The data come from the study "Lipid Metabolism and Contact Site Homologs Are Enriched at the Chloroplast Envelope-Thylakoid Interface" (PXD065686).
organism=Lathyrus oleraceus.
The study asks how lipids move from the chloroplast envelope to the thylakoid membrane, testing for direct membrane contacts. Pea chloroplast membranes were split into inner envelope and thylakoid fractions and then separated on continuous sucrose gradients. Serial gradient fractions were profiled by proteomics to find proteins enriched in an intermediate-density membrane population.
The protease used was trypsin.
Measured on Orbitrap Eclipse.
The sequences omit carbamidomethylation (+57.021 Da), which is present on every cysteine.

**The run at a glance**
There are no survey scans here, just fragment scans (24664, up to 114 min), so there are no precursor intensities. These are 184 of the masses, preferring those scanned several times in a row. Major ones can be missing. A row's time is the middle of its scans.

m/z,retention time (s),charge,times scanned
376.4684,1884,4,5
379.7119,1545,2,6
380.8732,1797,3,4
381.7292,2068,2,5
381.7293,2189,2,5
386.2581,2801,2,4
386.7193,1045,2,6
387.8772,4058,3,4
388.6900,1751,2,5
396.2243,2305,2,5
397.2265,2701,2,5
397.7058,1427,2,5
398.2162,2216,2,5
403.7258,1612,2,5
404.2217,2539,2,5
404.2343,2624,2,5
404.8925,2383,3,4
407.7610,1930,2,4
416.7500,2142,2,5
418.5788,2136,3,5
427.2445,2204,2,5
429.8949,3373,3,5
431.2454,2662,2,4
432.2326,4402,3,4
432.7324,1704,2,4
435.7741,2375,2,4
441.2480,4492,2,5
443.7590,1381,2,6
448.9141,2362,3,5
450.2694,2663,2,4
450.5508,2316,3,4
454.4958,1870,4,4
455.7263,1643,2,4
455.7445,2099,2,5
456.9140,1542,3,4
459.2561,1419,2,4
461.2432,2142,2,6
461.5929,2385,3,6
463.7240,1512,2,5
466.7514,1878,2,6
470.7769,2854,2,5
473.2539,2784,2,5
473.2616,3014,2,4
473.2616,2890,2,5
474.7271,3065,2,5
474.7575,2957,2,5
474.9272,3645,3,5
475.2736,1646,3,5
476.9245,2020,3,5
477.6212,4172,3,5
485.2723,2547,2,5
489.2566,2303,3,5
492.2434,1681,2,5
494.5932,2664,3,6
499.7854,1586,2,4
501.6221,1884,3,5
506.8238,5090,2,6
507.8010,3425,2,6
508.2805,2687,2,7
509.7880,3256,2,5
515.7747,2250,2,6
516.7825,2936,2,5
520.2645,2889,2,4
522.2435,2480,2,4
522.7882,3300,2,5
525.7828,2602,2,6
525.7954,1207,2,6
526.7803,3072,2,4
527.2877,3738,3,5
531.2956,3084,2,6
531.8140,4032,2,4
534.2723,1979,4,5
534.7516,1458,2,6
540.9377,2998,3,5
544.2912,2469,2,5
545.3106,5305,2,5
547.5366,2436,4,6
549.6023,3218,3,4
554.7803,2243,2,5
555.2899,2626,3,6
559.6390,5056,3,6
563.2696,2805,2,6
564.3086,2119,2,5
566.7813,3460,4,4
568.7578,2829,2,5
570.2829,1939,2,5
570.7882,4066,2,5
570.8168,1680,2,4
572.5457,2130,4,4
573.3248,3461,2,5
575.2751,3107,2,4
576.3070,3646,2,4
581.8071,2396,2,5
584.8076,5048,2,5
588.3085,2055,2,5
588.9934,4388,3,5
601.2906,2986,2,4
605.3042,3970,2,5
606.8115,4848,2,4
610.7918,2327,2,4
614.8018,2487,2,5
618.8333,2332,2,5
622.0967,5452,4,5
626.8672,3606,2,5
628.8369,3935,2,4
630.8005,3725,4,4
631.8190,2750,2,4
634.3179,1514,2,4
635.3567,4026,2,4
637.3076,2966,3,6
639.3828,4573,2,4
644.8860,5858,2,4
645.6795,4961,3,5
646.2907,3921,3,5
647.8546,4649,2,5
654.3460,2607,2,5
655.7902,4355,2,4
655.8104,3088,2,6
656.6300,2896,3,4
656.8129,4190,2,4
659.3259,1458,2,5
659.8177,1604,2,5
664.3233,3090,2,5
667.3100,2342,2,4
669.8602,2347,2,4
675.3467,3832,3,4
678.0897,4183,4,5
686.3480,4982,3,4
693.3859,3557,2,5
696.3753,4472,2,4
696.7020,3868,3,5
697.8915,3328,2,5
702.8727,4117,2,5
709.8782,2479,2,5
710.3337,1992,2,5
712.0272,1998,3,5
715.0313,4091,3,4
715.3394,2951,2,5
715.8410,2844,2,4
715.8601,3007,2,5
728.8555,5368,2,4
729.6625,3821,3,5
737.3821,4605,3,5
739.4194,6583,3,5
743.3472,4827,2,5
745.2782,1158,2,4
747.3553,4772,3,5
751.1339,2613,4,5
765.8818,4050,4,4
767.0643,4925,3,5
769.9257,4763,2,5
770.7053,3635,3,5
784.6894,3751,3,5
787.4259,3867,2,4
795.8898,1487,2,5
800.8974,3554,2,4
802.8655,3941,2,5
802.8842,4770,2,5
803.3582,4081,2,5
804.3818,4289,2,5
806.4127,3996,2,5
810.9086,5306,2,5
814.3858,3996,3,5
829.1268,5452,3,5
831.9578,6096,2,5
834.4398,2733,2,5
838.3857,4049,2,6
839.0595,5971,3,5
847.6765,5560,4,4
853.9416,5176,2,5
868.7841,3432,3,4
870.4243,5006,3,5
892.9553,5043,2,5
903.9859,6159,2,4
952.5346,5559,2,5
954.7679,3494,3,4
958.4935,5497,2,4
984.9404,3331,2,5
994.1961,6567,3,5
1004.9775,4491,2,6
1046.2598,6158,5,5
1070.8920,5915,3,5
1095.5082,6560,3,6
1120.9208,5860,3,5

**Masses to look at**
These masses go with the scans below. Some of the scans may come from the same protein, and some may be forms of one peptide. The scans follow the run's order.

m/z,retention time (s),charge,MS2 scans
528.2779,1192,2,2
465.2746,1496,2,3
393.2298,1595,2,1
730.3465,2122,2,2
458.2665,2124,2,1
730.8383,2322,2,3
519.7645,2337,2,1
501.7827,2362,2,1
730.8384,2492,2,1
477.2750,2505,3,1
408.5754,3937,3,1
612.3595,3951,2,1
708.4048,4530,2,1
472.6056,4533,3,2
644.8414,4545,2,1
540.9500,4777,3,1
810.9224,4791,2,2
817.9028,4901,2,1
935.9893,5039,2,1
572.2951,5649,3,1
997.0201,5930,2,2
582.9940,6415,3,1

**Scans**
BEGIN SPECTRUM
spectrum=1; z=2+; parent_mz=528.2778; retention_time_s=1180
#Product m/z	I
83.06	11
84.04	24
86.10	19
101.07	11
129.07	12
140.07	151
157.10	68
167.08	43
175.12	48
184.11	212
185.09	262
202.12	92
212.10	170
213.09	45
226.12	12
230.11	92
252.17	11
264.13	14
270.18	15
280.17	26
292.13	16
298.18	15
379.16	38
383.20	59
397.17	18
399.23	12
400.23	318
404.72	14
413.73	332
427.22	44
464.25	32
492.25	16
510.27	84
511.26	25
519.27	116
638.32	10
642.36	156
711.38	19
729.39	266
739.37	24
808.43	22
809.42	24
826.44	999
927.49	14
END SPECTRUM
Putative peptide: QTPSIEPQR
Assignment confidence: 0.99
Other possibilities: none
Protein: Magnesium transporter (KIW84_057140, A0A9D4X523)
Peak annotations: 84.04 Imm-E-H2O, 86.10 Imm-L/I, 101.07 a1, 157.10 int PS-CO, 167.08 int PS-H2O, 175.12 y1, 185.09 int PS, 202.12 a2, 212.10 b2-H2O, 213.09 b2-NH3, 226.12 int PQ, 230.11 b2, 280.17 int PSI-H2O, 298.18 int PSI, 383.20 y3-NH3, 397.17 b4-NH3, 399.23 int TPSI, 400.23 y3, 404.72 y7-H2O^2, 413.73 y7^2, 427.22 int PSIE, 464.25 y8^2, 511.26 y4-H2O, 519.27 prec-H2O^2, 638.32 b6-H2O, 642.36 y5, 711.38 y6-H2O, 729.39 y6, 808.43 y7-H2O, 809.42 y7-NH3, 826.44 y7, 927.49 y8

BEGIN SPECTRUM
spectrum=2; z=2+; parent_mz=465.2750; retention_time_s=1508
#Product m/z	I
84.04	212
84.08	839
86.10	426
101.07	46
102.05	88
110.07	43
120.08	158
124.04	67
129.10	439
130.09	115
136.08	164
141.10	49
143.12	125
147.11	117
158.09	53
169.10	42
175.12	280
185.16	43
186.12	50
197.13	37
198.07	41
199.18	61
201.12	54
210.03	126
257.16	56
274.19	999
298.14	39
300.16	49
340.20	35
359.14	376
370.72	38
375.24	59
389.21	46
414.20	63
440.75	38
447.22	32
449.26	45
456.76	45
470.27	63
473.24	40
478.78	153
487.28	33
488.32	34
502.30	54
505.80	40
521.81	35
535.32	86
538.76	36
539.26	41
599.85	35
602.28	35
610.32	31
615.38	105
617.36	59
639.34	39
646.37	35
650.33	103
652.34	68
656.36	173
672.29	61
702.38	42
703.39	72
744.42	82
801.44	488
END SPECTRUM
Putative peptide: KGELLDVR
Assignment confidence: 0.99
Other possibilities: none
Protein: Large ribosomal subunit protein bL9c (RPL9, P11894)
Peak annotations: 84.04 Imm-E-H2O, 84.08 Imm-K-NH3, 86.10 Imm-L/I, 102.05 Imm-E, 158.09 y1-NH3, 169.10 b2-NH3, 175.12 y1, 186.12 b2, 257.16 y2-NH3, 274.19 y2, 298.14 b3-NH3, 300.16 int GEL, 389.21 y3, 456.76 prec-NH3^2, 502.30 y4, 615.38 y5, 639.34 b6-NH3, 656.36 b6, 744.42 y6, 801.44 y7

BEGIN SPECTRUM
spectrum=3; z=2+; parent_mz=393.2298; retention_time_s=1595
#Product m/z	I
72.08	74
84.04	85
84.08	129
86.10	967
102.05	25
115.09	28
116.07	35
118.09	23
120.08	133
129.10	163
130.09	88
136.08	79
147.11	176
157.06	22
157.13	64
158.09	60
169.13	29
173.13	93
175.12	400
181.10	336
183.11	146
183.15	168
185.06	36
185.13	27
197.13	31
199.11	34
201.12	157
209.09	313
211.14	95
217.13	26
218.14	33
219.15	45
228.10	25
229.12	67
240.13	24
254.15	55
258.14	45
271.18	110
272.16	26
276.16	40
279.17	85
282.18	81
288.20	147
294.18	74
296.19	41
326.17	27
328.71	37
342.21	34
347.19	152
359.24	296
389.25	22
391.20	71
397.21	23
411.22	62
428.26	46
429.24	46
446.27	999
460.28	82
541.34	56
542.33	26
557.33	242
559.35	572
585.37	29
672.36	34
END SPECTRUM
Putative peptide: EAPVITR
Assignment confidence: 0.30
Other possibilities: other 0.70
Protein: Uncharacterized protein (KIW84_031809, A0A9D5B0U1), if the peptide is right
Peak annotations: 72.08 Imm-V, 84.04 Imm-E-H2O, 86.10 Imm-L/I, 102.05 a1, 158.09 y1-NH3, 175.12 y1, 328.71 y6^2, 389.25 y3, 397.21 b4, 585.37 y5

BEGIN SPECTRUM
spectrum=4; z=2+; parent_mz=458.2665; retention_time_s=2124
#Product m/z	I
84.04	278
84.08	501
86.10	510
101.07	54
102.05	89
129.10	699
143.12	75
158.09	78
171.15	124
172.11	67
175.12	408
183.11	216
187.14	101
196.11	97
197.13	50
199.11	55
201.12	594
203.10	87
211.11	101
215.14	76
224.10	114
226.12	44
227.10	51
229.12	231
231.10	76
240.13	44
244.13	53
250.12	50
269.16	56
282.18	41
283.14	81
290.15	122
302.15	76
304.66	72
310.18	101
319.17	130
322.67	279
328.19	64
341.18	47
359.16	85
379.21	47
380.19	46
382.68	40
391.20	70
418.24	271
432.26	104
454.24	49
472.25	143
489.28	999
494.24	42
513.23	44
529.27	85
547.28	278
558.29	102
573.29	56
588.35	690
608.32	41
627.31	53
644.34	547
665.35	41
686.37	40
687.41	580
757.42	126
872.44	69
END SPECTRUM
Putative peptide: EVVVGLGSR
Assignment confidence: 0.99
Other possibilities: none
Protein: Uncharacterized protein (KIW84_066526, A0A9D5ABA5)
Peak annotations: 84.04 Imm-E-H2O, 86.10 Imm-L/I, 102.05 a1, 158.09 y1-NH3, 175.12 y1, 201.12 a2, 211.11 b2-H2O, 229.12 b2, 302.15 y3-NH3, 310.18 b3-H2O, 319.17 y3, 328.19 b3, 432.26 y4, 489.28 y5, 588.35 y6, 687.41 y7
Likely interfering peptide: M(+15.99)GKPGQTEITLKDDLPEKDR, 5+, precursor 458.24. Ions: 290.15 y2, 418.24 y3, 547.28 y4, 644.34 y5, 757.42 y6, 872.44 y7

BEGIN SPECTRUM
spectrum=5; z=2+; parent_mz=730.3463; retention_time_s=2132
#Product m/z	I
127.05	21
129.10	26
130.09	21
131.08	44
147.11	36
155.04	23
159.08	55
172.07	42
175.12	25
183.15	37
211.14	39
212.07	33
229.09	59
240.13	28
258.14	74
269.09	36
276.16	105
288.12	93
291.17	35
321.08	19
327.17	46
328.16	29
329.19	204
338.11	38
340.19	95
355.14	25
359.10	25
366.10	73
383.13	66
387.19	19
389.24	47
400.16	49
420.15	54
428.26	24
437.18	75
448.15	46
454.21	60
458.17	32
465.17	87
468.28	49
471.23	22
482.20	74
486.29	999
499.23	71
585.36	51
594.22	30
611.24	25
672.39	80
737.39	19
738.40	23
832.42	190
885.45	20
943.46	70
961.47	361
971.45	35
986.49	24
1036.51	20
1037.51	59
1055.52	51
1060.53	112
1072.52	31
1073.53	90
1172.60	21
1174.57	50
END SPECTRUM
Putative peptide: GNNNVECSVPLEK
Assignment confidence: 0.99
Other possibilities: none
Protein: Magnesium transporter (KIW84_057140, A0A9D4X523)
Peak annotations: 129.10 y1-H2O, 130.09 y1-NH3, 147.11 y1, 155.04 b2-NH3, 172.07 b2, 183.15 int PL-CO, 211.14 int PL, 229.09 int NN, 258.14 y2-H2O, 269.09 b3-NH3, 276.16 y2, 328.16 int NNV, 340.19 int PLE, 383.13 b4-NH3, 389.24 y3, 400.16 b4, 468.28 y4-H2O, 471.23 a5, 482.20 b5-NH3, 486.29 y4, 499.23 b5, 585.36 y5, 611.24 b6-NH3, 672.39 y6, 832.42 y7, 943.46 y8-H2O, 961.47 y8, 1060.53 y9, 1174.57 y10

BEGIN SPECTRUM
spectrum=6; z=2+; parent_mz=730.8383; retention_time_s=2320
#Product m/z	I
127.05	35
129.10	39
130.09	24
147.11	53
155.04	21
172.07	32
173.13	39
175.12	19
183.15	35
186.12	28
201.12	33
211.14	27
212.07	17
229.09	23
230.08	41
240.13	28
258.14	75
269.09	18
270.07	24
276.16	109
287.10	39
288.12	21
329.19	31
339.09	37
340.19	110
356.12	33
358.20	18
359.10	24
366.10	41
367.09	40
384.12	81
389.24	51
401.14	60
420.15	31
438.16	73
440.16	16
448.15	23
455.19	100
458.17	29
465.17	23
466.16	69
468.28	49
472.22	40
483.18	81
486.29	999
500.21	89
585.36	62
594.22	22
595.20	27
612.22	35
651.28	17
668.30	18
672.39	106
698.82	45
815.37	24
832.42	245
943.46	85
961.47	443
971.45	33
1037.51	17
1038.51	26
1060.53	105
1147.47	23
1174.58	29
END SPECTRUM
Against scan 5, this peptide measures about 0.98 Da heavier. The peaks in common include that scan's y3, y4, y5, y6, y7, y8, y9 and y10. Moved by the same mass: that scan's b4 to 401.14, b5 to 500.21.
Putative peptide: GNN(+0.98)NVECSVPLEK
Assignment confidence: 0.85
Other possibilities: GN(+0.98)NNVECSVPLEK 0.15
The fragments leave the site open.
Protein: Magnesium transporter (KIW84_057140, A0A9D4X523)
Peak annotations (top candidate): 129.10 y1-H2O, 130.09 y1-NH3, 147.11 y1, 155.04 b2-NH3, 172.07 b2, 183.15 int PL-CO, 211.14 int PL, 230.08 int NN(+0.98), 258.14 y2-H2O, 269.09 b3-H2O, 270.07 b3-NH3, 276.16 y2, 287.10 b3, 340.19 int PLE, 384.12 b4-NH3, 389.24 y3, 401.14 b4, 468.28 y4-H2O, 472.22 a5, 483.18 b5-NH3, 486.29 y4, 500.21 b5, 585.36 y5, 612.22 b6-NH3, 672.39 y6, 832.42 y7, 943.46 y8-H2O, 961.47 y8, 1060.53 y9, 1174.58 y10

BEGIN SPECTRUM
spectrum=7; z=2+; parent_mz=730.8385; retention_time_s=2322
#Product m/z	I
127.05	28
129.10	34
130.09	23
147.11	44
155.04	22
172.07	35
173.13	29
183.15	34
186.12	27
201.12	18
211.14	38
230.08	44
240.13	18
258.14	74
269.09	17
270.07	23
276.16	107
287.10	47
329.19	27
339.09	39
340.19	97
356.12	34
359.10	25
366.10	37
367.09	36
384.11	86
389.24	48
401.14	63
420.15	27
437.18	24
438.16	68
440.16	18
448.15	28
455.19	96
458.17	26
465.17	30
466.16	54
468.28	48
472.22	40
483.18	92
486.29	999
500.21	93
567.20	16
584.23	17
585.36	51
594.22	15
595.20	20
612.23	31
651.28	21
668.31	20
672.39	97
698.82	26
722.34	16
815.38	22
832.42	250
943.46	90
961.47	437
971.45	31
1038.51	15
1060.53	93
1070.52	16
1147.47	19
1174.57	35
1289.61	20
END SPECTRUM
Same precursor as scan 6 and at about the same time. Shared peaks include that scan's y3, y4, y5, y6, y7, y8, y9 and y10.
Putative peptide: GNN(+0.98)NVECSVPLEK
Assignment confidence: 0.98
Other possibilities: none
Protein: Magnesium transporter (KIW84_057140, A0A9D4X523)
Peak annotations: 129.10 y1-H2O, 130.09 y1-NH3, 147.11 y1, 155.04 b2-NH3, 172.07 b2, 183.15 int PL-CO, 211.14 int PL, 230.08 int NN(+0.98), 258.14 y2-H2O, 269.09 b3-H2O, 270.07 b3-NH3, 276.16 y2, 287.10 b3, 340.19 int PLE, 384.11 b4-NH3, 389.24 y3, 401.14 b4, 468.28 y4-H2O, 472.22 a5, 483.18 b5-NH3, 486.29 y4, 500.21 b5, 585.36 y5, 612.23 b6-NH3, 672.39 y6, 832.42 y7, 943.46 y8-H2O, 961.47 y8, 1060.53 y9, 1174.57 y10, 1289.61 y11

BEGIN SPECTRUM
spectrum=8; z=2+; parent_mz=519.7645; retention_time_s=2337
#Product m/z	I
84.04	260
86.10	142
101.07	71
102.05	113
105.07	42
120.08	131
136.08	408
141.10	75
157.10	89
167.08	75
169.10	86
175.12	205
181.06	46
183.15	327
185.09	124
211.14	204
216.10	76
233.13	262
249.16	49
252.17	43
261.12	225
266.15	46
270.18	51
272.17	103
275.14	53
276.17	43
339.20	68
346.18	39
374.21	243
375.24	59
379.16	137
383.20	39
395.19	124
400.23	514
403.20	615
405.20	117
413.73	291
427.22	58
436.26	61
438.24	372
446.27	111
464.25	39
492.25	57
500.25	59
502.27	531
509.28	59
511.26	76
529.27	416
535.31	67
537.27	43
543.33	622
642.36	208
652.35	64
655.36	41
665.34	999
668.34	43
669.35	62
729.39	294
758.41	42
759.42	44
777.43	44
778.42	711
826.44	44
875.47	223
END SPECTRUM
Relative to scan 1, this peptide measures about 17.03 Da lighter. The peaks in common include that scan's y1, y3, y5, y6, y7, y7^2 and y8^2.
Putative peptide: (-17.03)-QTPSIEPQR
Assignment confidence: 0.99
Other possibilities: none
Protein: Magnesium transporter (KIW84_057140, A0A9D4X523)
Peak annotations: 84.04 a1, 86.10 Imm-L/I, 101.07 Imm-Q, 102.05 Imm-E, 175.12 y1, 185.09 a2, 379.16 b4-H2O, 383.20 y3-NH3, 400.23 y3, 413.73 y7^2, 427.22 int PSIE, 464.25 y8^2, 492.25 b5-H2O, 511.26 y4-H2O, 529.27 y4, 642.36 y5, 729.39 y6, 826.44 y7
Likely interfering peptide: YPLYVGGNR, 2+, precursor 519.77. Ions: 261.12 b2, 346.18 y3, 374.21 b3, 403.20 y4, 502.27 y5, 537.27 b4, 665.34 y6, 778.42 y7, 875.47 y8

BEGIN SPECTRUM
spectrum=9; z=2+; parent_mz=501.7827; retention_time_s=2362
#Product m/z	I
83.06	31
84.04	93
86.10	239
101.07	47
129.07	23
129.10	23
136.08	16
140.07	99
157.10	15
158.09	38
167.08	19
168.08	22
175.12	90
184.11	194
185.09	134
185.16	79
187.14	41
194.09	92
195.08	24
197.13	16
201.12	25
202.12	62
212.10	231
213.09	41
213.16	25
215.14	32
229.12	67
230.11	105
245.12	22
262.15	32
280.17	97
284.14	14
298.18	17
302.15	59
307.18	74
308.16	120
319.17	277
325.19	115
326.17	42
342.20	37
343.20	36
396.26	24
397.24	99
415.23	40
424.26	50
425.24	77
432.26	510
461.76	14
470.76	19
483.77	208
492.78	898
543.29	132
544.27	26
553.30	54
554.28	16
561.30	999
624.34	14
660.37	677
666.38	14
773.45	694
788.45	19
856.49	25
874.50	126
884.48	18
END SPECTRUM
Putative peptide: QTLVELGSR
Assignment confidence: 0.99
Other possibilities: none
Protein: Magnesium transporter (KIW84_057140, A0A9D4X523)
Peak annotations: 84.04 Imm-E-H2O, 86.10 Imm-L/I, 101.07 a1, 158.09 y1-NH3, 175.12 y1, 185.16 int LV-CO, 187.14 int TL-CO, 197.13 int TL-H2O, 201.12 int VE-CO, 202.12 a2, 212.10 b2-H2O, 213.09 b2-NH3, 213.16 int LV, 215.14 int TL, 229.12 int VE, 230.11 b2, 245.12 y2-NH3, 262.15 y2, 302.15 y3-NH3, 319.17 y3, 325.19 b3-H2O, 326.17 b3-NH3, 342.20 int LVE, 343.20 b3, 415.23 y4-NH3, 424.26 b4-H2O, 425.24 b4-NH3, 432.26 y4, 492.78 prec-H2O^2, 543.29 y5-H2O, 544.27 y5-NH3, 553.30 b5-H2O, 554.28 b5-NH3, 561.30 y5, 660.37 y6, 666.38 b6-H2O, 773.45 y7, 856.49 y8-H2O, 874.50 y8

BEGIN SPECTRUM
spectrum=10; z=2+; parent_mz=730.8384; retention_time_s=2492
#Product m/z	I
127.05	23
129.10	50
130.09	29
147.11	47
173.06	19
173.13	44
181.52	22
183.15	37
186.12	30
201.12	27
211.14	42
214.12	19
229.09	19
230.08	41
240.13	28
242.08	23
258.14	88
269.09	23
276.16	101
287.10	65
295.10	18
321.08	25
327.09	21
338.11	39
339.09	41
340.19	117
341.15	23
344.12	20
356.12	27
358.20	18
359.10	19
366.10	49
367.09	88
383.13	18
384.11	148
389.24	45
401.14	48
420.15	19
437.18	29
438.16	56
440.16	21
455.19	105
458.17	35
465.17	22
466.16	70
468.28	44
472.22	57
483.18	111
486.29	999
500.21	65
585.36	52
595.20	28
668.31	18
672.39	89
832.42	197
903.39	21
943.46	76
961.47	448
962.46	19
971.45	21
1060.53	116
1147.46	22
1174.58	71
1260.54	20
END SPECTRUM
Same precursor as scan 6, but 3 min later. A modification may sit on another residue here, which would move the fragments between the two sites. The peaks in common include scan 6's y3, y4, y5, y6, y7, y8, y9 and y10.
Putative peptide: GN(+0.98)NNVECSVPLEK
Assignment confidence: 0.95
Other possibilities: none
Protein: Magnesium transporter (KIW84_057140, A0A9D4X523)
Peak annotations: 129.10 y1-H2O, 130.09 y1-NH3, 147.11 y1, 173.06 b2, 183.15 int PL-CO, 186.12 int NV-CO, 211.14 int PL, 214.12 int NV, 229.09 int NN, 230.08 int N(+0.98)N, 258.14 y2-H2O, 269.09 b3-H2O, 276.16 y2, 287.10 b3, 340.19 int PLE, 344.12 int N(+0.98)NN, 383.13 b4-H2O, 384.11 b4-NH3, 389.24 y3, 401.14 b4, 468.28 y4-H2O, 472.22 a5, 483.18 b5-NH3, 486.29 y4, 500.21 b5, 585.36 y5, 672.39 y6, 832.42 y7, 943.46 y8-H2O, 961.47 y8, 1060.53 y9, 1174.58 y10

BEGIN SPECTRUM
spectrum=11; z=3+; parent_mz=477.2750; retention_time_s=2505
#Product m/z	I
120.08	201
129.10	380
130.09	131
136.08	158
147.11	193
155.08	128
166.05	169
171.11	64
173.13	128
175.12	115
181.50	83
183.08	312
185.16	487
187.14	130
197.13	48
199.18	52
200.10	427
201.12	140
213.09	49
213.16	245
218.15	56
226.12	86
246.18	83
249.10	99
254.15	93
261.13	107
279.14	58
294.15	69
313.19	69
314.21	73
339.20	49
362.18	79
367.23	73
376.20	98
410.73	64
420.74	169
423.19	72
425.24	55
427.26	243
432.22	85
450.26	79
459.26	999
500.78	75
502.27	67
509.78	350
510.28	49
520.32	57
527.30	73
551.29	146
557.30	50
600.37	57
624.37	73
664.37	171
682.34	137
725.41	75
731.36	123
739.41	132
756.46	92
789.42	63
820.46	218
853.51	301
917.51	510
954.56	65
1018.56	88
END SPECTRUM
Putative peptide: AQLVTPGVLKEM(+15.99)K
Assignment confidence: 0.99
Other possibilities: none
Protein: Large ribosomal subunit protein bL9c (RPL9, P11894)
Peak annotations: 129.10 y1-H2O, 130.09 y1-NH3, 147.11 y1, 155.08 int PG, 173.13 int VT-CO, 183.08 b2-NH3, 185.16 int LV-CO, 200.10 b2, 201.12 int VT, 213.16 int LV, 254.15 int PGV, 294.15 y2, 313.19 b3, 314.21 int LVT, 367.23 int PGVL, 410.73 y7^2, 423.19 y3, 427.26 y8-CH4SO^2, 450.26 y8-H2O^2, 459.26 y8^2, 500.78 y9-H2O^2, 509.78 y9^2, 551.29 y4, 600.37 y5-CH4SO, 624.37 int PGVLKE, 664.37 y5, 756.46 y7-CH4SO, 820.46 y7, 853.51 y8-CH4SO, 917.51 y8, 954.56 y9-CH4SO, 1018.56 y9

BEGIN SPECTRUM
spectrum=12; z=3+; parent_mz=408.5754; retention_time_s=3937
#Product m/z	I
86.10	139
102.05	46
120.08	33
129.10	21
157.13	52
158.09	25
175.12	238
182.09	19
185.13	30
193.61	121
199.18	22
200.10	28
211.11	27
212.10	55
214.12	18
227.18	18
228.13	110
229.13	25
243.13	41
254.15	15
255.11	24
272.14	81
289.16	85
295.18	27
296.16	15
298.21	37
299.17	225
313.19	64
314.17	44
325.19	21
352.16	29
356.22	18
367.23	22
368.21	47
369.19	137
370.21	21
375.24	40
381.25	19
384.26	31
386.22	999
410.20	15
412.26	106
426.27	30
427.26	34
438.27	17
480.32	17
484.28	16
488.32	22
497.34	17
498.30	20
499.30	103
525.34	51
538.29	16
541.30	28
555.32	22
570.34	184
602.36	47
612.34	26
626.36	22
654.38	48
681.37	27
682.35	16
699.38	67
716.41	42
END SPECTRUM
Putative peptide: VQALLEALPNR
Assignment confidence: 0.99
Other possibilities: none
Protein: Magnesium transporter (KIW84_057140, A0A9D4X523)
Peak annotations: 86.10 Imm-L/I, 102.05 Imm-E, 157.13 int AL-CO, 158.09 y1-NH3, 175.12 y1, 185.13 int AL, 193.61 y3^2, 199.18 int LL-CO, 200.10 int QA, 211.11 b2-NH3, 212.10 int PN, 227.18 int LL, 228.13 b2, 243.13 int LE, 272.14 y2-NH3, 289.16 y2, 296.16 int LEA-H2O, 298.21 int ALL, 299.17 b3, 313.19 int QAL, 314.17 int LEA, 325.19 int LPN, 356.22 int LLE, 368.21 y3-H2O, 369.19 y3-NH3, 384.26 a4, 386.22 y3, 412.26 b4, 426.27 int QALL, 427.26 int ALLE, 497.34 a5, 499.30 y4, 525.34 b5, 570.34 y5, 654.38 b6, 681.37 y6-H2O, 682.35 y6-NH3, 699.38 y6

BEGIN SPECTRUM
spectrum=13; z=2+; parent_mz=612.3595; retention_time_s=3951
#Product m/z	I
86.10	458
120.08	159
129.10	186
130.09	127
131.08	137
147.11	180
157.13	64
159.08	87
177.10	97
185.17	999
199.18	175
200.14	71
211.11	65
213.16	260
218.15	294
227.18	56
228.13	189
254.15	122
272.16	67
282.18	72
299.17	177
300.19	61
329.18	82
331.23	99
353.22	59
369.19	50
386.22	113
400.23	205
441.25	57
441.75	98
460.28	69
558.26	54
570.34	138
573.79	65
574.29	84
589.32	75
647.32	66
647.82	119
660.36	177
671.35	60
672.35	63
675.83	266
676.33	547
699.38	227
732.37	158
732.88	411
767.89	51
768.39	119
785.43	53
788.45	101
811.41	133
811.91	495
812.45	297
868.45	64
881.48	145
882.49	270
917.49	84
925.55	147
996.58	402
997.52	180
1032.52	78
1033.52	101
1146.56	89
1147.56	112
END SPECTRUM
The same neutral mass as scan 12, in a different charge state and at about the same time. The peaks in common include scan 12's b2, b3, y3, y5 and y6.
Putative peptide: VQALLEALPNR
Assignment confidence: 0.99
Other possibilities: none
Protein: Magnesium transporter (KIW84_057140, A0A9D4X523)
Peak annotations: 86.10 Imm-L/I, 200.14 a2, 211.11 b2-NH3, 228.13 b2, 282.18 int ALP, 299.17 b3, 369.19 y3-NH3, 386.22 y3, 570.34 y5, 699.38 y6, 925.55 y8, 996.58 y9
Likely interfering peptide: VLSALGFNDEKAEEIAK, 3+, precursor 611.99. Ions: 147.11 y1, 213.16 b2, 218.15 y2, 300.19 b3, 331.23 y3, 460.28 y4, 589.32 y5, 660.36 y6, 788.45 y7, 917.49 y8, 1032.52 y9, 1146.56 y10

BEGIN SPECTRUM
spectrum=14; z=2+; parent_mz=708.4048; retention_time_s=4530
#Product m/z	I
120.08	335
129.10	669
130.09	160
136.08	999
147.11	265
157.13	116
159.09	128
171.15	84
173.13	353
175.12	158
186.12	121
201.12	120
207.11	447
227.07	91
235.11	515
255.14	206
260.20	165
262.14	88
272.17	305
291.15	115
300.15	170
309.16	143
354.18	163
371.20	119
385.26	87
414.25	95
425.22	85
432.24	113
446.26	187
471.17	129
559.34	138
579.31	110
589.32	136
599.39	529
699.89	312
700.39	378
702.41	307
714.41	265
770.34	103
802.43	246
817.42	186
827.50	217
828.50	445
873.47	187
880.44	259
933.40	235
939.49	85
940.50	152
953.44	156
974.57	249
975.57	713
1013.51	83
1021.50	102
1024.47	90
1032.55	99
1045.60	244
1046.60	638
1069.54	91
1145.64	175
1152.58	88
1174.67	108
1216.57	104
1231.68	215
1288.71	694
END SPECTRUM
Putative peptide: KGGQAFLDTLLPR
Assignment confidence: 0.99
Other possibilities: none
Protein: Magnesium transporter (KIW84_057140, A0A9D4X523)
Peak annotations: 120.08 Imm-F, 175.12 y1, 186.12 b2, 255.14 y2-NH3, 272.17 y2, 354.18 b4-NH3, 385.26 y3, 425.22 b5-NH3, 599.39 y5, 699.89 prec-NH3^2, 700.39 prec-NH3^2 13C, 714.41 y6, 817.42 b8, 827.50 y7, 974.57 y8, 1045.60 y9

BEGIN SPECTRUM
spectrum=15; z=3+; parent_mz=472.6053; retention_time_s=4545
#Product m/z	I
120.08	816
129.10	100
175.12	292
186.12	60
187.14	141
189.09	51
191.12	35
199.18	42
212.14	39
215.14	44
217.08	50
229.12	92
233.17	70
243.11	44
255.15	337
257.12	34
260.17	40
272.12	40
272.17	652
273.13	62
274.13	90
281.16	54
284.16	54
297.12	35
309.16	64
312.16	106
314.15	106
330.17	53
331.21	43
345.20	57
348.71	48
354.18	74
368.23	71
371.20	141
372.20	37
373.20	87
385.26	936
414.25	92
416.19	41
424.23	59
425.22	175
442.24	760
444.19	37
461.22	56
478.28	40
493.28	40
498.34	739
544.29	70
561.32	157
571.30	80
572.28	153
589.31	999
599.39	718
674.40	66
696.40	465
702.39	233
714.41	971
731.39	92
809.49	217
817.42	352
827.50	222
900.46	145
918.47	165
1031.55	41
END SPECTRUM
The same neutral mass as scan 14, in a different charge state and at about the same time. Recurring here: that scan's b2, b8, y1, y2, y3, y5, y6 and y7.
Putative peptide: KGGQAFLDTLLPR
Assignment confidence: 0.99
Other possibilities: none
Protein: Magnesium transporter (KIW84_057140, A0A9D4X523)
Peak annotations: 120.08 Imm-F, 175.12 y1, 186.12 b2, 187.14 int TL-CO, 189.09 int DT-CO, 215.14 int TL, 217.08 int DT, 229.12 int LD, 243.11 int GGQ, 255.15 y2-NH3, 257.12 int GQA, 272.17 y2, 312.16 int LDT-H2O, 314.15 int GGQA, 330.17 int LDT, 348.71 y6-H2O^2, 354.18 b4-NH3, 368.23 y3-NH3, 371.20 b4, 385.26 y3, 414.25 a5, 424.23 b5-H2O, 425.22 b5-NH3, 442.24 b5, 498.34 y4, 561.32 a6, 571.30 b6-H2O, 572.28 b6-NH3, 589.31 b6, 599.39 y5, 674.40 a7, 696.40 y6-H2O, 702.39 b7, 714.41 y6, 809.49 y7-H2O, 817.42 b8, 827.50 y7, 900.46 b9-H2O, 918.47 b9, 1031.55 b10

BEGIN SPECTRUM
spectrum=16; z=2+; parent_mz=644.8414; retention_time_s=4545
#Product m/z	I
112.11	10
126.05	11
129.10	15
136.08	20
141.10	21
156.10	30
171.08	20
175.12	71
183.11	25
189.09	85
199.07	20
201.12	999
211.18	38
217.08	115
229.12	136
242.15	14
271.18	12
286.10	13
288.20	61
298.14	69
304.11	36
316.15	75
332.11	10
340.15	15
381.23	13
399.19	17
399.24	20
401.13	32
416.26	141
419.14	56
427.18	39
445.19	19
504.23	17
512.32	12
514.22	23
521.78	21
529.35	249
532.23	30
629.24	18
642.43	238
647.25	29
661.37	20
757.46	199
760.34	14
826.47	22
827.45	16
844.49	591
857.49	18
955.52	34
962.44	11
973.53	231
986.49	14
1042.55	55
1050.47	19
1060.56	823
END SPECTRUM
Putative peptide: DISESDIIQLR
Assignment confidence: 0.99
Other possibilities: none
Protein: Uncharacterized protein (KIW84_066526, A0A9D5ABA5)
Peak annotations: 175.12 y1, 189.09 int SE-CO, 199.07 int SE-H2O, 201.12 a2, 217.08 int SE, 229.12 b2, 242.15 int IQ, 271.18 y2-NH3, 286.10 int SES-H2O, 288.20 y2, 298.14 b3-H2O, 304.11 int SES, 316.15 b3, 332.11 int ESD, 399.24 y3-NH3, 416.26 y3, 419.14 int SESD, 427.18 b4-H2O, 445.19 b4, 504.23 a5, 512.32 y4-NH3, 514.22 b5-H2O, 521.78 y9-H2O^2, 529.35 y4, 532.23 b5, 629.24 b6-H2O, 642.43 y5, 647.25 b6, 757.46 y6, 760.34 b7, 844.49 y7, 955.52 y8-H2O, 973.53 y8, 1042.55 y9-H2O, 1060.56 y9

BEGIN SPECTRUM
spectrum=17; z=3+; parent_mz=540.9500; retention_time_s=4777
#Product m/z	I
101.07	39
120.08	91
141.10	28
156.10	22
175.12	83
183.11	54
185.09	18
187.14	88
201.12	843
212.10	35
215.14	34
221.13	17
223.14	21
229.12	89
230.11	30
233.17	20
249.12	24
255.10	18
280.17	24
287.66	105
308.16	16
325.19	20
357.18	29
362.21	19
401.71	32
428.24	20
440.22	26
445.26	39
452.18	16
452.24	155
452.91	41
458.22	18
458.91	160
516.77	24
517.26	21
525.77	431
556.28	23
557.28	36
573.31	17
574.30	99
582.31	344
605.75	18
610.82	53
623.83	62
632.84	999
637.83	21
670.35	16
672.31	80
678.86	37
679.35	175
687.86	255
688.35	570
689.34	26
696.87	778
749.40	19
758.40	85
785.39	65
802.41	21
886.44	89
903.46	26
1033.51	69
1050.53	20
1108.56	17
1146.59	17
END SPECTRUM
Putative peptide: DLQTLFTLDENRR
Assignment confidence: 0.99
Other possibilities: none
Protein: Uncharacterized protein (KIW84_066526, A0A9D5ABA5)
Peak annotations: 101.07 Imm-Q, 120.08 Imm-F, 175.12 y1, 187.14 int TL-CO, 201.12 a2, 212.10 int QT-H2O, 215.14 int TL, 221.13 int FT-CO, 223.14 y3^2, 229.12 b2, 230.11 int QT, 249.12 int FT, 287.66 y4^2, 357.18 b3, 362.21 int TLF, 401.71 y6^2, 428.24 y3-NH3, 440.22 b4-H2O, 445.26 y3, 452.24 y7^2, 458.22 b4, 516.77 y8-H2O^2, 517.26 y8-NH3^2, 525.77 y8^2, 557.28 y4-NH3, 573.31 y9-H2O^2, 574.30 y4, 582.31 y9^2, 623.83 y10-H2O^2, 632.84 y10^2, 672.31 y5-NH3, 687.86 y11-H2O^2, 688.35 y11-NH3^2, 689.34 y5, 696.87 y11^2, 785.39 y6-NH3, 802.41 y6, 886.44 y7-NH3, 903.46 y7, 1033.51 y8-NH3, 1050.53 y8, 1146.59 y9-NH3

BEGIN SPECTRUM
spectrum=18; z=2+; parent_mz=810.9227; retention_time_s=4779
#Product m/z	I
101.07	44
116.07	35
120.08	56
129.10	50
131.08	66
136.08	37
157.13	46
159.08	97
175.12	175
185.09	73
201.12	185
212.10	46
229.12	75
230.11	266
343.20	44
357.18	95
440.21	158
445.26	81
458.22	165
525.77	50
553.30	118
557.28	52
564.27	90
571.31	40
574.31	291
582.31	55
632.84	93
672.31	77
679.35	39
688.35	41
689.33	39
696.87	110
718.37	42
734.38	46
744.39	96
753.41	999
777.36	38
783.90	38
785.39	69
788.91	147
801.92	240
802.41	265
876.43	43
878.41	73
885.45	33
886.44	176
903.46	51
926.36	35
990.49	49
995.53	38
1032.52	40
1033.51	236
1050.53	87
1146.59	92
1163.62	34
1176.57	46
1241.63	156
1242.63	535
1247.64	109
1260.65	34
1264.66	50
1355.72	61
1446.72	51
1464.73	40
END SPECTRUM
Same neutral mass as scan 17, in a different charge state and at about the same time. Shared peaks include scan 17's y5, y6, y7, y8, y8^2, y9^2, y10^2 and y11^2.
Putative peptide: DLQTLFTLDENRR
Assignment confidence: 0.99
Other possibilities: none
Protein: Uncharacterized protein (KIW84_066526, A0A9D5ABA5)
Peak annotations: 101.07 Imm-Q, 120.08 Imm-F, 175.12 y1, 201.12 a2, 212.10 int QT-H2O, 229.12 b2, 230.11 int QT, 343.20 int LQT, 357.18 b3, 440.21 b4-H2O, 445.26 y3, 458.22 b4, 525.77 y8^2, 553.30 b5-H2O, 557.28 y4-NH3, 571.31 b5, 574.31 y4, 582.31 y9^2, 632.84 y10^2, 672.31 y5-NH3, 688.35 y11-NH3^2, 689.33 y5, 696.87 y11^2, 718.37 b6, 744.39 y12-H2O^2, 753.41 y12^2, 785.39 y6-NH3, 801.92 prec-H2O^2, 802.41 y6, 885.45 y7-H2O, 886.44 y7-NH3, 903.46 y7, 1032.52 y8-H2O, 1033.51 y8-NH3, 1050.53 y8, 1146.59 y9-NH3, 1163.62 y9, 1176.57 b10, 1247.64 y10-NH3, 1264.66 y10, 1446.72 b12

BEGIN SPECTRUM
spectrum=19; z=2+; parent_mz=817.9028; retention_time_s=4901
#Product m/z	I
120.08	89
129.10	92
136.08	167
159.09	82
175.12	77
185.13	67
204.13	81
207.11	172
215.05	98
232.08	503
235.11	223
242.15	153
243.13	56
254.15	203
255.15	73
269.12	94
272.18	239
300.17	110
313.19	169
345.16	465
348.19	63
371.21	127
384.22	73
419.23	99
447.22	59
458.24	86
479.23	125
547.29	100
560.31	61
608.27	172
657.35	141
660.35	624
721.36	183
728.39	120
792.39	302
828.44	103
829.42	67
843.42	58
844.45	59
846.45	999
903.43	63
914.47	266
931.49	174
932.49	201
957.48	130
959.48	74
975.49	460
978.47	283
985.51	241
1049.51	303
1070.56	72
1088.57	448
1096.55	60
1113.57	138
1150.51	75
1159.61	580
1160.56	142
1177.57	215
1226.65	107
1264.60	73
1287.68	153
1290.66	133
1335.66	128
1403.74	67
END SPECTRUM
Putative peptide: ACLLQAWALEM(+15.99)QGK
Assignment confidence: 0.99
Other possibilities: none
Protein: Uncharacterized protein (KIW84_066526, A0A9D5ABA5)
Peak annotations: 129.10 y1-H2O, 159.09 Imm-W, 204.13 y2, 232.08 b2, 313.19 int LQA, 345.16 b3, 371.21 int WAL, 458.24 b4, 479.23 y4, 608.27 y5, 721.36 y6, 792.39 y7, 843.42 b7, 914.47 b8, 978.47 y8, 985.51 y9-CH4SO, 1049.51 y9, 1113.57 y10-CH4SO, 1177.57 y10, 1226.65 y11-CH4SO, 1290.66 y11, 1403.74 y12

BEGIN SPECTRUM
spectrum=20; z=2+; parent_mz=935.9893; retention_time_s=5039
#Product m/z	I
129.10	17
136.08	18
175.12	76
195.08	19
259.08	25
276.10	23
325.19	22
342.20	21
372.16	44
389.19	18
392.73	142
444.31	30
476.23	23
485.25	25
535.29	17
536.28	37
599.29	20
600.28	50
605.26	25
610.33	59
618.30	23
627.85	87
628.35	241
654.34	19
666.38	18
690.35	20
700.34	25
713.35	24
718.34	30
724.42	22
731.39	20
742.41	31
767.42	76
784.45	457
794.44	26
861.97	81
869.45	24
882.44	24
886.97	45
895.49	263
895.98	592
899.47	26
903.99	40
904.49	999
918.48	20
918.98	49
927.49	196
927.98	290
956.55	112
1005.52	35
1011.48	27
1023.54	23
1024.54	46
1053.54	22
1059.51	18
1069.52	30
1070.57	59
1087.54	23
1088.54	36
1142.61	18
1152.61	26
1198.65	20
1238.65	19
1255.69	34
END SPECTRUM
Putative peptide: QM(+15.99)LLDLLEDPNEIRR
Assignment confidence: 0.99
Other possibilities: none
Protein: Magnesium transporter (KIW84_057140, A0A9D4X523)
Peak annotations: 175.12 y1, 259.08 b2-NH3, 276.10 b2, 325.19 b3-CH4SO, 342.20 int LLD, 372.16 b3-NH3, 389.19 b3, 444.31 y3, 485.25 b4-NH3, 599.29 b5-H2O, 600.28 b5-NH3, 610.33 int PNEIR, 627.85 y10^2, 666.38 b6-CH4SO, 713.35 b6-NH3, 767.42 y6-NH3, 784.45 y6, 882.44 y7-NH3, 899.47 y7, 903.99 prec-CH4SO^2, 927.49 prec-NH3^2, 1011.48 y8-NH3, 1023.54 b9-CH4SO, 1069.52 b9-H2O, 1087.54 b9

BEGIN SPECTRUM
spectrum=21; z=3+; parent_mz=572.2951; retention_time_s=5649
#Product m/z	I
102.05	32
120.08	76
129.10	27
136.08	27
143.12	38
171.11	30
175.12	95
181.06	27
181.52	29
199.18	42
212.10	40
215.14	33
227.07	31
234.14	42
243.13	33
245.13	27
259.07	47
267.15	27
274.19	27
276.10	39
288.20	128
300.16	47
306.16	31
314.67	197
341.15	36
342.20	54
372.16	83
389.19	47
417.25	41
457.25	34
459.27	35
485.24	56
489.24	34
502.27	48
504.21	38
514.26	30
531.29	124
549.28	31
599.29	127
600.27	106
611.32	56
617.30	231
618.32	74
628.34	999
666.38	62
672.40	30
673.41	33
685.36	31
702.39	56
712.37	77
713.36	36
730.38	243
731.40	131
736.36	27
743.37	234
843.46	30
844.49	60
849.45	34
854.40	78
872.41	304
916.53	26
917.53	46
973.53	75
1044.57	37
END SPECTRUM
Against scan 20, this peptide measures about 156.10 Da lighter. Recurring here: scan 20's b2, b3 and y1. Moved by the same mass: that scan's y3 to 288.20 (y2 here), y6 to 628.34 (y5 here), y7 to 743.37 (y6 here).
Putative peptide: QM(+15.99)LLDLLEDPNEIR
Assignment confidence: 0.99
Other possibilities: none
Protein: Magnesium transporter (KIW84_057140, A0A9D4X523)
Peak annotations: 102.05 Imm-E, 175.12 y1, 212.10 b2-CH4SO, 215.14 int LE-CO, 243.13 int LE, 259.07 b2-NH3, 276.10 b2, 288.20 y2, 306.16 y5-NH3^2, 314.67 y5^2, 341.15 int PNE, 342.20 int LLD, 372.16 b3-NH3, 389.19 b3, 417.25 y3, 485.24 b4-NH3, 489.24 int M(+15.99)LLD, 502.27 b4, 514.26 y4-NH3, 531.29 y4, 599.29 b5-H2O, 600.27 b5-NH3, 611.32 y5-NH3, 617.30 b5, 628.34 y5, 666.38 b6-CH4SO, 702.39 a6, 712.37 b6-H2O, 713.36 b6-NH3, 730.38 b6, 743.37 y6, 843.46 b7, 854.40 y7-H2O, 872.41 y7

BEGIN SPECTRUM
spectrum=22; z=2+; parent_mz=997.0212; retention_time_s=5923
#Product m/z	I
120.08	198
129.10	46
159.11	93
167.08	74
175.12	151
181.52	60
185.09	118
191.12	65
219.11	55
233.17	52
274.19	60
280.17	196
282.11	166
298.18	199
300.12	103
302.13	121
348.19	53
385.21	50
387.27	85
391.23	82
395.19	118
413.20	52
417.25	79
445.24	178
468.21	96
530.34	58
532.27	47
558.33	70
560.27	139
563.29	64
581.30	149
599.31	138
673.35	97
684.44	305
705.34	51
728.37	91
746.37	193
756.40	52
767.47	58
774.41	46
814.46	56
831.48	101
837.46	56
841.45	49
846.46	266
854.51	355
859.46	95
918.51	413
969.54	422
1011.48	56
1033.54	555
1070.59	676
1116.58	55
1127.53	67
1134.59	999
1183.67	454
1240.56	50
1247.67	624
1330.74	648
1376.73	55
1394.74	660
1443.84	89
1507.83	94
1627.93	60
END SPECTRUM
Putative peptide: SVDPSLFLTN(+0.98)SM(+15.99)PSLLVR
Assignment confidence: 0.99
Other possibilities: none
Protein: Magnesium transporter (KIW84_057140, A0A9D4X523)
Peak annotations: 120.08 Imm-F, 159.11 a2, 167.08 int PS-H2O, 175.12 y1, 185.09 int PS, 274.19 y2, 280.17 int PSL-H2O, 282.11 int DPS-H2O, 298.18 int PSL, 300.12 int DPS, 302.13 b3, 348.19 int SLF, 387.27 y3, 413.20 int DPSL, 445.24 int PSLF, 468.21 b5-H2O, 558.33 int PSLFL, 581.30 b6-H2O, 599.31 b6, 684.44 y6, 728.37 b7-H2O, 746.37 b7, 767.47 y7-CH4SO, 814.46 y7-NH3, 831.48 y7, 837.46 y15-H2O^2, 841.45 b8-H2O, 846.46 y15^2, 854.51 y8-CH4SO, 859.46 b8, 918.51 y8, 969.54 y9-CH4SO, 1033.54 y9, 1070.59 y10-CH4SO, 1116.58 y10-H2O, 1134.59 y10, 1183.67 y11-CH4SO, 1247.67 y11, 1330.74 y12-CH4SO, 1376.73 y12-H2O, 1394.74 y12, 1507.83 y13

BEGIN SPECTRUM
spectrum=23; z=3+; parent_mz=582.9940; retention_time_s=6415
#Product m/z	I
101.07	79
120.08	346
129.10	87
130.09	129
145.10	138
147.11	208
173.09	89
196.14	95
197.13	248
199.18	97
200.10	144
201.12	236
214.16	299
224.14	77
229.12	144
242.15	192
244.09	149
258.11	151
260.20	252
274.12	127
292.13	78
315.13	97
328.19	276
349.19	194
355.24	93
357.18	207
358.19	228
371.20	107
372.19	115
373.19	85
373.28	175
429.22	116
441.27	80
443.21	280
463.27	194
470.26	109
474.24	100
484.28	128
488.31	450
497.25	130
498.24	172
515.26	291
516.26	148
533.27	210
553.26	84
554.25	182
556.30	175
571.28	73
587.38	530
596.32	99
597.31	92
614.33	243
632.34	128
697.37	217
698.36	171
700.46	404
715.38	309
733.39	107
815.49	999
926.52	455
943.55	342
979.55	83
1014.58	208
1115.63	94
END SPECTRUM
Putative peptide: QIFGSVTAQDLVDIIK
Assignment confidence: 0.99
Other possibilities: none
Protein: Large ribosomal subunit protein bL9c (RPL9, P11894)
Peak annotations: 101.07 a1, 120.08 Imm-F, 129.10 y1-H2O, 130.09 y1-NH3, 145.10 int TA-CO, 147.11 y1, 173.09 int TA, 200.10 int AQ, 201.12 int VT, 214.16 a2, 224.14 b2-H2O, 229.12 int DL, 242.15 b2, 244.09 int QD, 260.20 y2, 274.12 int FGS-H2O, 292.13 int FGS, 315.13 int AQD, 328.19 int DLV, 357.18 int QDL, 372.19 b3-NH3, 373.28 y3, 429.22 b4-NH3, 441.27 int LVDI, 443.21 int DLVD, 463.27 y8-H2O^2, 488.31 y4, 515.26 b5-H2O, 533.27 b5, 587.38 y5, 614.33 b6-H2O, 632.34 b6, 700.46 y6, 715.38 b7-H2O, 733.39 b7, 815.49 y7, 926.52 y8-NH3, 943.55 y8, 1014.58 y9, 1115.63 y10

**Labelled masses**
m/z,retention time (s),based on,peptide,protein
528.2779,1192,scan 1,QTPSIEPQR,Magnesium transporter (A0A9D4X523)
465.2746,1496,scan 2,KGELLDVR,RPL9
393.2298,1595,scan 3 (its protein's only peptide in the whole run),EAPVITR (only a guess),"Uncharacterized protein (A0A9D5B0U1), if the peptide is right (rests on one peptide)"
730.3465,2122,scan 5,GNNNVECSVPLEK,Magnesium transporter (A0A9D4X523)
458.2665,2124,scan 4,EVVVGLGSR,Uncharacterized protein (A0A9D5ABA5)
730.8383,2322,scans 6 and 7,GNN(+0.98)NVECSVPLEK,Magnesium transporter (A0A9D4X523)
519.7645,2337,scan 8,(-17.03)-QTPSIEPQR,Magnesium transporter (A0A9D4X523)
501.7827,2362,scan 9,QTLVELGSR,Magnesium transporter (A0A9D4X523)
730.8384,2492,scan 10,GN(+0.98)NNVECSVPLEK,Magnesium transporter (A0A9D4X523)
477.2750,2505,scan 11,AQLVTPGVLKEM(+15.99)K,RPL9
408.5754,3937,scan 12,VQALLEALPNR,Magnesium transporter (A0A9D4X523)
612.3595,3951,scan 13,VQALLEALPNR,Magnesium transporter (A0A9D4X523)
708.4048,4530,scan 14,KGGQAFLDTLLPR,Magnesium transporter (A0A9D4X523)
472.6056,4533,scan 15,KGGQAFLDTLLPR,Magnesium transporter (A0A9D4X523)
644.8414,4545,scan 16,DISESDIIQLR,Uncharacterized protein (A0A9D5ABA5)
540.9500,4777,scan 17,DLQTLFTLDENRR,Uncharacterized protein (A0A9D5ABA5)
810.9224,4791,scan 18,DLQTLFTLDENRR,Uncharacterized protein (A0A9D5ABA5)
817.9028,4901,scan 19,ACLLQAWALEM(+15.99)QGK,Uncharacterized protein (A0A9D5ABA5)
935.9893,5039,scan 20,QM(+15.99)LLDLLEDPNEIRR,Magnesium transporter (A0A9D4X523)
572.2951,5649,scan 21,QM(+15.99)LLDLLEDPNEIR,Magnesium transporter (A0A9D4X523)
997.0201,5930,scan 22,SVDPSLFLTN(+0.98)SM(+15.99)PSLLVR,Magnesium transporter (A0A9D4X523)
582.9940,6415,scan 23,QIFGSVTAQDLVDIIK,RPL9

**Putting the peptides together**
- Scans 1, 5, 6, 7, 8, 9, 10, 12, 13, 14, 15, 20, 21 and 22: 8 peptides of Magnesium transporter (KIW84_057140, A0A9D4X523). These scans cover residues 97-105, 158-175, 203-215, 256-266, 280-288, 294-308 and 321-333 of its 453 residues.
- Scans 2, 11 and 23: 3 peptides of Large ribosomal subunit protein bL9c (RPL9, P11894). These scans cover residues 61-68, 82-94 and 135-150 of its 194 residues.
- Scans 4, 16, 17, 18 and 19: 4 peptides of Uncharacterized protein (KIW84_066526, A0A9D5ABA5). These scans cover residues 91-103, 165-173, 240-250 and 332-345 of its 426 residues.